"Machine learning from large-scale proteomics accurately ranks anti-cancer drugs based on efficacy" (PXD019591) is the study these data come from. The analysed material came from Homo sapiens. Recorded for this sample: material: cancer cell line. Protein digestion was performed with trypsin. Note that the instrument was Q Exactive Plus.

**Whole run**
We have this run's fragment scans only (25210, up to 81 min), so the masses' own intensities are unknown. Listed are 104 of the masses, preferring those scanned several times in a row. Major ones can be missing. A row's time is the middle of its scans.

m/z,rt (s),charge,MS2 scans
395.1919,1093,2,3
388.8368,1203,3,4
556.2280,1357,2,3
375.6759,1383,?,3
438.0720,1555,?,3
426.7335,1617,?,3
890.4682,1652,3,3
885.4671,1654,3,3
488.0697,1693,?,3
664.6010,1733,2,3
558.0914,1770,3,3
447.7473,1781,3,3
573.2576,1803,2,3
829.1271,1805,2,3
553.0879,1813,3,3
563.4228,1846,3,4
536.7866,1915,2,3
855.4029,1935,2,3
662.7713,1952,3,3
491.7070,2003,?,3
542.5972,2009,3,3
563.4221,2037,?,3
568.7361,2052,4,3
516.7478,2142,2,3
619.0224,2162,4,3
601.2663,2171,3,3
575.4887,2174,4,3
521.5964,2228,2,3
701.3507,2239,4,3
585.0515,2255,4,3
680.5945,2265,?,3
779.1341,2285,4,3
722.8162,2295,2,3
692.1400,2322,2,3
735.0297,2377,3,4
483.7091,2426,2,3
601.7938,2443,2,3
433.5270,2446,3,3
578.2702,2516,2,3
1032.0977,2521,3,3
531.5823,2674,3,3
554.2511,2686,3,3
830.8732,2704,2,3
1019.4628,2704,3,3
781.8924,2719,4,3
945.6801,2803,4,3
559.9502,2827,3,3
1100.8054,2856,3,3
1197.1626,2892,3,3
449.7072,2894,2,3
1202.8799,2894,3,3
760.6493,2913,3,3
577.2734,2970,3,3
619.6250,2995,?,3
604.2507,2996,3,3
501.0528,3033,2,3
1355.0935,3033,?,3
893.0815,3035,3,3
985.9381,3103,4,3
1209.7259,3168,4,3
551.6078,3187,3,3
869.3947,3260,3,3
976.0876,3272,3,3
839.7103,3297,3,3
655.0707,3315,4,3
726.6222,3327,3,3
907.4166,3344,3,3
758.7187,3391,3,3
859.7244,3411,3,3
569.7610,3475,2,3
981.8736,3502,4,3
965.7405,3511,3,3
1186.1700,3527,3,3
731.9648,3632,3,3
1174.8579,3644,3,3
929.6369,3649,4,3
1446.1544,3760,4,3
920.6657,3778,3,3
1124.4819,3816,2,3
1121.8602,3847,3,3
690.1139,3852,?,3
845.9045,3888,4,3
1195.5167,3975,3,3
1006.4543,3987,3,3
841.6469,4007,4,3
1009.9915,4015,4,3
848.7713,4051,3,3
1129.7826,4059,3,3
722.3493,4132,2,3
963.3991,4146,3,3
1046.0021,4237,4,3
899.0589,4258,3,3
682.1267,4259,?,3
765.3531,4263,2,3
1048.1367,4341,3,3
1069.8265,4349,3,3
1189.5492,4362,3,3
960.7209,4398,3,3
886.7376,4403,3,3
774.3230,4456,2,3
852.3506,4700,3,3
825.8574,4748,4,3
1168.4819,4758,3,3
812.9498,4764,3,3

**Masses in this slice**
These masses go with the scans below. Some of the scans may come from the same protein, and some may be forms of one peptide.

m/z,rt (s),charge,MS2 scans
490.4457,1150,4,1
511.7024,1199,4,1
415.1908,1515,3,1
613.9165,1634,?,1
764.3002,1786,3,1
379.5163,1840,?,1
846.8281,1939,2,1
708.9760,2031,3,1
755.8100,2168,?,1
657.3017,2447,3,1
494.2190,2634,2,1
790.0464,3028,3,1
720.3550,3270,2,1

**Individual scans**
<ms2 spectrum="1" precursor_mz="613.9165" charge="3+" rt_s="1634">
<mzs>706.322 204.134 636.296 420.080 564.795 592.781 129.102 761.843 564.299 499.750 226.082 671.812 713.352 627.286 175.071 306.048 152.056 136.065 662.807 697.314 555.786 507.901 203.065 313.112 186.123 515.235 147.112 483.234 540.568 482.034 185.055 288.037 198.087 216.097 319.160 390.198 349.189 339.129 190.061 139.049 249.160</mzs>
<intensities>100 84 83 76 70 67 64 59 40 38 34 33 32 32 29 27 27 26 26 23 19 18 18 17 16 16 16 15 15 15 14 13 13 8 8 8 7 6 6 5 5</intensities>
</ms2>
Peak identities:
y1-H2O 129.102
y1 147.112
a2 175.071
b2-H2O 185.055
y2-H2O 186.123
internal SQ-H2O 198.087
b2 203.065
y2 204.134
internal SQ 216.097
b3-H2O 313.112
y3 319.160
y4 390.198
y9^2 499.750
y11^2 592.781
y12-H2O^2 627.286
y12^2 636.296
y13-H2O^2 662.807
y13^2 671.812
y14-H3PO4^2 706.322
y7 713.352
Likeliest peptide: DSQS(+79.97)ASGEERPPEADGK (more likely than not, 70%) / DSQSAS(+79.97)GEERPPEADGK (less likely, 25%)
From: Protein PRRC2A (PRRC2A, P48634)

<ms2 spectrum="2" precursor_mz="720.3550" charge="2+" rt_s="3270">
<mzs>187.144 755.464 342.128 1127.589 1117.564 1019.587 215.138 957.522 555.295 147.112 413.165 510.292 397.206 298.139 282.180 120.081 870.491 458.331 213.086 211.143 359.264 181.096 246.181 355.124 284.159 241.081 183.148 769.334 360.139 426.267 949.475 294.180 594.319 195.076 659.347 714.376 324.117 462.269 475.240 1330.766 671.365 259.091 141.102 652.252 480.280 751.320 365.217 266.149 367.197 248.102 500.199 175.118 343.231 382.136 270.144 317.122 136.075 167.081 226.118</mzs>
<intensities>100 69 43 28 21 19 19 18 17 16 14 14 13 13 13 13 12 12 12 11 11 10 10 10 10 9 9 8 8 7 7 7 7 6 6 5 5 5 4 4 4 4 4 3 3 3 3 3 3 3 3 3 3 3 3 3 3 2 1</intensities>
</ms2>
Peak identities:
y1 147.112
a2 187.144
internal DP 213.086
b2 215.138
y2 246.181
b3-H3PO4 284.159
internal PAE 298.139
y3 359.264
b3 382.136
internal PAEV 397.206
internal DPAE 413.165
y4 458.331
internal PAEVL 510.292
precursor-H3PO4^2 671.365
y7 755.464
y8 870.491
y9 957.522
y11-H3PO4 1127.589
Likeliest peptide: TIS(+79.97)TSDPAEVLVK (almost certain, 98%)
From: Protein LYRIC (MTDH, Q86UE4)

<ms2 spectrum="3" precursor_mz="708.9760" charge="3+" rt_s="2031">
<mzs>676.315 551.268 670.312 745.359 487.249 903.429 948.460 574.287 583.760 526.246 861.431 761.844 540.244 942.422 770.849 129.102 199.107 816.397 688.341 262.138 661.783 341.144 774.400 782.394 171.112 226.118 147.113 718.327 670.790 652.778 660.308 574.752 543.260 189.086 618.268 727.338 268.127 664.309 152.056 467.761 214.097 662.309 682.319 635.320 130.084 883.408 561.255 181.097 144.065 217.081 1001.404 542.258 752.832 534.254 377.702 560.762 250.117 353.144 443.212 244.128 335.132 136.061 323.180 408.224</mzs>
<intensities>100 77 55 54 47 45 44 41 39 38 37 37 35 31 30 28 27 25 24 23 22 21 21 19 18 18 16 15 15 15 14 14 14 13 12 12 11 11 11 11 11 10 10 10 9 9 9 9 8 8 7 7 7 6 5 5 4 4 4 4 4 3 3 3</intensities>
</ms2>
Peak identities:
y1-H2O 129.102
y1-NH3 130.084
y1 147.113
internal PQ 226.118
y4^2 244.128
y2 262.138
b3-H3PO4 323.180
internal PQD 341.144
y4 487.249
y10-H2O^2 534.254
b9-H3PO4^2 540.244
y10^2 543.260
y5 574.287
b10-H3PO4^2 583.760
b6-H3PO4 635.320
b12-H3PO4^2 670.790
precursor-H3PO4^3 676.315
b13-H3PO4^2 727.338
b14-H3PO4^2 770.849
y7 774.400
b7-H3PO4 782.394
y8 861.431
b16-H3PO4^2 883.408
b8-H3PO4 942.422
y9 948.460
Likeliest peptide: S(+79.97)PRPQSFC(+57.02)HSSSISPQDK (highly likely, 95%)
From: Arf-GAP with SH3 domain, ANK repeat and PH domain-containing protein 1 (ASAP1, Q9ULH1)

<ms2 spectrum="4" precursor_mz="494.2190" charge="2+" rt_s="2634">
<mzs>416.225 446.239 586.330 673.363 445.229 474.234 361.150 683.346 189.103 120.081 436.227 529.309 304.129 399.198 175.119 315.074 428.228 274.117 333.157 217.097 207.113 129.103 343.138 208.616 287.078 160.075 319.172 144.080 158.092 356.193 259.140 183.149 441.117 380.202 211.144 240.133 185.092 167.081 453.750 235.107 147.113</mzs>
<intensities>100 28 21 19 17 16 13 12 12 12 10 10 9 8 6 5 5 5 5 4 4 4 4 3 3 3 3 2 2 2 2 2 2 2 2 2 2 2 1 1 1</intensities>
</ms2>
Peak identities:
imm(F) 120.081
y1-NH3 158.092
internal PS-H2O 167.081
y1 175.119
internal LP-CO 183.149
internal PS 185.092
internal FS-CO 207.113
y4^2 208.616
internal LP 211.144
b2-H3PO4 217.097
internal FS 235.107
a2 287.078
b3-H3PO4 304.129
b2 315.074
y3 319.172
b4-H3PO4 361.150
y4-NH3 399.198
y4 416.225
b4-H2O 441.117
precursor-H3PO4^2 445.229
b5-H3PO4 474.234
y5 529.309
y6 586.330
y7 673.363
Likeliest peptide: S(+79.97)FSGLPSGR (almost certain, 99%)
From: mRNA decay activator protein ZFP36 (ZFP36, P26651)

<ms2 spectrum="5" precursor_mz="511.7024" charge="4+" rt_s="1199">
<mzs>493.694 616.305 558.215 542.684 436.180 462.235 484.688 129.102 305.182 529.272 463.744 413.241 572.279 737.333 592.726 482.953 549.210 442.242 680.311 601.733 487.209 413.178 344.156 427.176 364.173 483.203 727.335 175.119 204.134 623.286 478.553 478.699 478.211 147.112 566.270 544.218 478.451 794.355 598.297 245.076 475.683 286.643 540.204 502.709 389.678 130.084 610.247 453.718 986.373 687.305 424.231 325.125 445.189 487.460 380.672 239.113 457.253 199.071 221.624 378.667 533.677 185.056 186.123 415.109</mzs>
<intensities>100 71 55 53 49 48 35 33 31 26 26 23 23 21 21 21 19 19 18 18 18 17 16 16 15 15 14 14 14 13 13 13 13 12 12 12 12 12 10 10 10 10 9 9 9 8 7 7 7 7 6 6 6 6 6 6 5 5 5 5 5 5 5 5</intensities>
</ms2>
Peak identities:
y1-H2O 129.102
y1-NH3 130.084
y1 147.112
y2-H2O 186.123
y2 204.134
y4^2 221.624
internal HT 239.113
internal DE 245.076
b5^2 286.643
y3 305.182
b6^2 344.156
y7-NH3^2 364.173
b7-H3PO4^2 378.667
internal SSHT 413.178
y4-H2O 424.231
b8-H3PO4^2 436.180
y4 442.242
b4 457.253
precursor-H3PO4^4 487.209
precursor-H3PO4^4+i 487.460
b9-H3PO4^2 493.694
y5 529.272
b9-H2O^2 533.677
b9^2 542.684
b10-H3PO4^2 558.215
b5 572.279
y6-H2O 598.297
b11-H3PO4^2 601.733
y6 616.305
b6 687.305
y7-NH3 727.335
b9-H3PO4 986.373
Likeliest peptide: GRKDDDS(+79.97)DDESQSSHTGK (almost certain, 99%)
From: E3 UFM1-protein ligase 1 (UFL1, O94874)

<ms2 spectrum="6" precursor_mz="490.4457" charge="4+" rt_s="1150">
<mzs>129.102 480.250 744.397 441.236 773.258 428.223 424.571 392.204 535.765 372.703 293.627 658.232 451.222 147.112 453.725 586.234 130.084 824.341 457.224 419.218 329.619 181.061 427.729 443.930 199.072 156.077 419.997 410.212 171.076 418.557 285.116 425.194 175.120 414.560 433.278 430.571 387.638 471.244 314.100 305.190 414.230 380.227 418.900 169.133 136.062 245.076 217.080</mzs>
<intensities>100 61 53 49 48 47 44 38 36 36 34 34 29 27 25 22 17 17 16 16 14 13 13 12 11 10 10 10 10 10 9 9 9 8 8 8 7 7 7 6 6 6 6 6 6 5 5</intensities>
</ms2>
Peak identities:
y1-H2O 129.102
y1-NH3 130.084
y1 147.112
b3-H2O^2 171.076
internal ES-H2O 199.072
internal ES 217.080
internal DE 245.076
b6-H3PO4^2 329.619
y7^2 372.703
y8-H2O^2 427.729
y8-NH3^2 428.223
y4 433.278
y9-H2O^2 471.244
y9^2 480.250
y10-H2O^2 535.765
b6-H3PO4 658.232
y7 744.397
b7-H3PO4 773.258
Likeliest peptide: KDDDS(+79.97)DDESQSSHTGKK (highly likely, 85%)
From: E3 UFM1-protein ligase 1 (UFL1, O94874)

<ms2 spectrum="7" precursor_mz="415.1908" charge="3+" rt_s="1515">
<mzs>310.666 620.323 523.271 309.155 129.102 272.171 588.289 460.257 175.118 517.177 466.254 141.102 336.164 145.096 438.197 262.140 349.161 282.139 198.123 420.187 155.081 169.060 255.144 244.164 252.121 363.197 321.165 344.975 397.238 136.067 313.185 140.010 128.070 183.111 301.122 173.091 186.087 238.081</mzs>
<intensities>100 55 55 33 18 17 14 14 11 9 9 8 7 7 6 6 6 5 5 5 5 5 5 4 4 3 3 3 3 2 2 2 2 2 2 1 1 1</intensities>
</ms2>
Peak identities:
internal TA-CO 145.096
internal PG 155.081
b2-NH3 169.060
internal TA 173.091
y1 175.118
b2 186.087
y2-NH3 255.144
y5^2 262.140
y2 272.171
y6^2 310.666
internal PGGH 349.161
y4 466.254
y5 523.271
y6 620.323
Likeliest peptide: QGS(+79.97)VTAPGGHPR (about even, 60%) / QGSVT(+79.97)APGGHPR (about even, 40%)
From: Protein PRRC2A (PRRC2A, P48634)

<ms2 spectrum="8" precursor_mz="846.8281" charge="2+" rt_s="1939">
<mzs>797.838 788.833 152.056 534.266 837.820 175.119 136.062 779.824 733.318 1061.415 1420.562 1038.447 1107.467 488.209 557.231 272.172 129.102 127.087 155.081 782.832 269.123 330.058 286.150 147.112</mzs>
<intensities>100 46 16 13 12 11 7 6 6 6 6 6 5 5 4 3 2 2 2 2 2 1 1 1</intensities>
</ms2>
Peak identities:
y1 175.119
b2-NH3 269.123
b2 286.150
b4 488.209
y4 534.266
b5-H3PO4 557.231
y6-NH3 733.318
precursor-H3PO4^2 797.838
precursor-H2O^2 837.820
y10 1038.447
b11-H3PO4 1061.415
y11-H3PO4 1107.467
b14-H3PO4 1420.562
Likeliest peptide: ERSDS(+79.97)GGSSSEPFDR (more likely than not, 80%)
From: Protein PRRC2A (PRRC2A, P48634), if the peptide is right

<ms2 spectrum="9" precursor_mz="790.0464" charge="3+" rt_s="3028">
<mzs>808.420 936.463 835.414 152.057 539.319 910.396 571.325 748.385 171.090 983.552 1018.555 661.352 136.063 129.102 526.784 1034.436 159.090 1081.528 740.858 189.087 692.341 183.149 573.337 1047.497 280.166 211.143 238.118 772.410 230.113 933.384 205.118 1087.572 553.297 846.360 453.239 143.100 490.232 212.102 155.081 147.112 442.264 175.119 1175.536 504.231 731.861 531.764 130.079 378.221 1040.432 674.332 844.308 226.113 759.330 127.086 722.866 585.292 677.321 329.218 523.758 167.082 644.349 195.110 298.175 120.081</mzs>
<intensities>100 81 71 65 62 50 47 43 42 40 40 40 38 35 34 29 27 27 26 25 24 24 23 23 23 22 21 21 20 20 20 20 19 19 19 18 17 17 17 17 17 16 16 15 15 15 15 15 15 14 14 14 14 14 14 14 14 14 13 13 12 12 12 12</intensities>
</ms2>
Peak identities:
a2 127.086
y1-H2O 129.102
y1 147.112
b2 155.081
b3-H2O 238.118
internal PLS-H2O 280.166
internal PLS 298.175
y3-H3PO4 329.218
y7-H3PO4 661.352
b8-H2O 677.321
y8-H3PO4 748.385
y7 759.330
b9 808.420
y9-H3PO4 835.414
y8 846.360
y9 933.384
y10-H3PO4 936.463
b11 1018.555
y10 1034.436
b12-H2O 1087.572
Likeliest peptide: GPTGPPSTLPLSTQTSSGSSTLS(+79.97)K (about even, 60%) / GPTGPPSTLPLSTQTSSGSS(+79.97)TLSK (less likely, 15%) / GPTGPPSTLPLSTQTSSGSST(+79.97)LSK (less likely, 10%) / GPTGPPSTLPLSTQTSSGS(+79.97)STLSK (less likely, 5%)
From: Arf-GAP with SH3 domain, ANK repeat and PH domain-containing protein 1 (ASAP1, Q9ULH1)

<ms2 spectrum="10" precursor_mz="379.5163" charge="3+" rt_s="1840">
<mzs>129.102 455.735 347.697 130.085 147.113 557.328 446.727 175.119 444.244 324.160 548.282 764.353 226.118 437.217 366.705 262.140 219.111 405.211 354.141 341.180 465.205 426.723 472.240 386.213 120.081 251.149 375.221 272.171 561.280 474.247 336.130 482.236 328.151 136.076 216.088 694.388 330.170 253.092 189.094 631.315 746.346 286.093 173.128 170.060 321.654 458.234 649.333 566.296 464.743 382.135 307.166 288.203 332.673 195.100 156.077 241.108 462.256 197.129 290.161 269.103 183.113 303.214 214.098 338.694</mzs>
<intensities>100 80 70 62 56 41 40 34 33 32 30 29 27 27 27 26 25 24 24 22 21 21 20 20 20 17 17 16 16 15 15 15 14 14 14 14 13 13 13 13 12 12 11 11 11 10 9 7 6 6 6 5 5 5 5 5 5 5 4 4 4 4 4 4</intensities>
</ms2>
Peak identities:
y1-H2O 129.102
y1-NH3 130.085
y1 147.113
internal HL 251.149
internal DH 253.092
y2 262.140
y5^2 328.151
b6-H3PO4^2 332.673
internal TDH-H2O 336.130
y6-H3PO4^2 347.697
internal TDH 354.141
y3 375.221
y7-H3PO4^2 405.211
y4-H3PO4 444.244
b8-H3PO4^2 446.727
y8-H3PO4^2 455.735
b4-NH3 465.205
b4 482.236
y5-H3PO4 557.328
y6-H3PO4 694.388
Likeliest peptide: KTDHLS(+79.97)LDK (almost certain, 99%)
From: Arf-GAP with SH3 domain, ANK repeat and PH domain-containing protein 1 (ASAP1, Q9ULH1)

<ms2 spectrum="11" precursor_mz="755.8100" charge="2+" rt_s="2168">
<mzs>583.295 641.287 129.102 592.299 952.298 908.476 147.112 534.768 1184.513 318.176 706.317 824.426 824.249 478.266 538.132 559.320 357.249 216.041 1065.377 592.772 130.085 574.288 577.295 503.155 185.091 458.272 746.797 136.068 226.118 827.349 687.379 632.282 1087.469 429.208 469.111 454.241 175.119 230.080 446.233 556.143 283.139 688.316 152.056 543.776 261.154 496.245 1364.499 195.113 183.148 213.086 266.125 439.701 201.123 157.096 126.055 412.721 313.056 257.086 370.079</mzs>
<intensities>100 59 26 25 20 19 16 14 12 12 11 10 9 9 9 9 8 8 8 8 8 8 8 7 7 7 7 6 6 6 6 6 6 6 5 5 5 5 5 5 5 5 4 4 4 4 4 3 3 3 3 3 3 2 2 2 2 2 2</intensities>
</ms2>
Peak identities:
y1-H2O 129.102
y1-NH3 130.085
y1 147.112
imm(Y(ph)) 216.041
y2 261.154
y3 318.176
y7^2 412.721
y4-NH3 429.208
y4 446.233
b4 469.111
b5-H2O 538.132
b5 556.143
y5 559.320
y6 687.379
precursor-H2O^2 746.797
b7 824.249
y7 824.426
b8 952.298
b9 1065.377
b12 1364.499
Likeliest peptide: (-17.03)-QGGY(+79.97)SMHQLQGNK (almost certain, 99%)
From: Arf-GAP with SH3 domain, ANK repeat and PH domain-containing protein 1 (ASAP1, Q9ULH1)

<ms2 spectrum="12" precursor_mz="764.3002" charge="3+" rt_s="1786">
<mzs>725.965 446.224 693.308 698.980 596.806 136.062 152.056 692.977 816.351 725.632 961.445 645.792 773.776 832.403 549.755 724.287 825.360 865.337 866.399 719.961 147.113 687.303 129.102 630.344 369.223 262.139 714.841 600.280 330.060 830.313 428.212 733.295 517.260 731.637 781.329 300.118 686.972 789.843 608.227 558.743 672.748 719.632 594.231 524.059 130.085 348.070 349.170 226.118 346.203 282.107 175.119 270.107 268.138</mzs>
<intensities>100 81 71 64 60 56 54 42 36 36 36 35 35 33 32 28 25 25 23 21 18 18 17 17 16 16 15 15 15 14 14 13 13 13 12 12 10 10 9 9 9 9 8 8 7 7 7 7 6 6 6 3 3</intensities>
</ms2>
Peak identities:
y1-H2O 129.102
y1-NH3 130.085
y1 147.113
y2 262.139
b2-NH3 268.138
internal PSD-H2O 282.107
internal PSD 300.118
y3 349.170
y4-H2O 428.212
y4 446.224
y5 517.260
y10^2 549.755
y11^2 600.280
y6 630.344
precursor-H3PO4^3 731.637
y8 832.403
y9 961.445
Likeliest peptide: QRGS(+79.97)ET(+79.97)GSETHESDLAPSDK (about even, 40%) / QRGS(+79.97)ETGS(+79.97)ETHESDLAPSDK (less likely, 35%) / QRGSET(+79.97)GS(+79.97)ETHESDLAPSDK (less likely, 20%)
From: Protein PRRC2A (PRRC2A, P48634)

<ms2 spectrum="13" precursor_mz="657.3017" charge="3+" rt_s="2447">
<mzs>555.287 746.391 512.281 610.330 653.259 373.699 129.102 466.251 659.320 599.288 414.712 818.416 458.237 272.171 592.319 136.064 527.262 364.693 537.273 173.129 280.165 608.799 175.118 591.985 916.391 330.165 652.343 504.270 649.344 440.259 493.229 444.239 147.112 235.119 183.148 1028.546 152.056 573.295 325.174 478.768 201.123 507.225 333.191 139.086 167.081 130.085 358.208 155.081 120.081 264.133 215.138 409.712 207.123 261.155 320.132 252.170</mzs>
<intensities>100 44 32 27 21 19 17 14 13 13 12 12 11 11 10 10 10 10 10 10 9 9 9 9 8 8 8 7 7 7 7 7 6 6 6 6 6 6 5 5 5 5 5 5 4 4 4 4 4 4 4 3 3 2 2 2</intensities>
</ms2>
Peak identities:
y1-H2O 129.102
y1-NH3 130.085
y1 147.112
internal GP 155.081
internal PH-CO 207.123
internal TL 215.138
internal PH 235.119
y2 261.155
y6^2 325.174
y3 358.208
y7^2 373.699
b4-H3PO4 440.259
y9^2 478.768
b9-H3PO4^2 507.225
y5 512.281
b5-H3PO4 555.287
y12-H3PO4^2 610.330
y6 649.344
b6-H3PO4 652.343
b5 653.259
y12^2 659.320
y7 746.391
b8-H3PO4 916.391
Likeliest peptide: RTLS(+79.97)DPPS(+79.97)PLPHGPPNK (more likely than not, 65%) / RT(+79.97)LSDPPS(+79.97)PLPHGPPNK (less likely, 35%)
From: Arf-GAP with SH3 domain, ANK repeat and PH domain-containing protein 1 (ASAP1, Q9ULH1)

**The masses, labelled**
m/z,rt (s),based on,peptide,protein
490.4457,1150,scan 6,KDDDS(+79.97)DDESQSSHTGKK,UFL1
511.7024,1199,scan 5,GRKDDDS(+79.97)DDESQSSHTGK,UFL1
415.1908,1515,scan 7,QGS(+79.97)VTAPGGHPR (site uncertain),PRRC2A
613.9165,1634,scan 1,DSQS(+79.97)ASGEERPPEADGK (site uncertain),PRRC2A
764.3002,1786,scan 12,QRGS(+79.97)ET(+79.97)GSETHESDLAPSDK (site uncertain),PRRC2A
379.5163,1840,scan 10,KTDHLS(+79.97)LDK,ASAP1
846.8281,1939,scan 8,ERSDS(+79.97)GGSSSEPFDR (uncertain),"PRRC2A, if the peptide is right"
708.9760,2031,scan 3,S(+79.97)PRPQSFC(+57.02)HSSSISPQDK,ASAP1
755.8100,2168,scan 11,(-17.03)-QGGY(+79.97)SMHQLQGNK,ASAP1
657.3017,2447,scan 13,RTLS(+79.97)DPPS(+79.97)PLPHGPPNK (site uncertain),ASAP1
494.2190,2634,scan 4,S(+79.97)FSGLPSGR,ZFP36
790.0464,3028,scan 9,GPTGPPSTLPLSTQTSSGSSTLS(+79.97)K (site uncertain),ASAP1
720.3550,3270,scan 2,TIS(+79.97)TSDPAEVLVK,MTDH

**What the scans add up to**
- Scans 1, 7 and 12: 3 peptides of Protein PRRC2A (PRRC2A, P48634). These scans cover residues 360-376, 1103-1122 and 1487-1498 of its 2157 residues. Scan 8 may belong here too.
- Scans 3, 9, 10, 11 and 13: 5 peptides of Arf-GAP with SH3 domain, ANK repeat and PH domain-containing protein 1 (ASAP1, Q9ULH1). These scans cover residues 309-321, 733-750, 801-824, 836-852 and 905-913 of its 1129 residues.
- Scans 5 and 6: 2 peptides of E3 UFM1-protein ligase 1 (UFL1, O94874). These scans cover residues 452-470 of its 794 residues.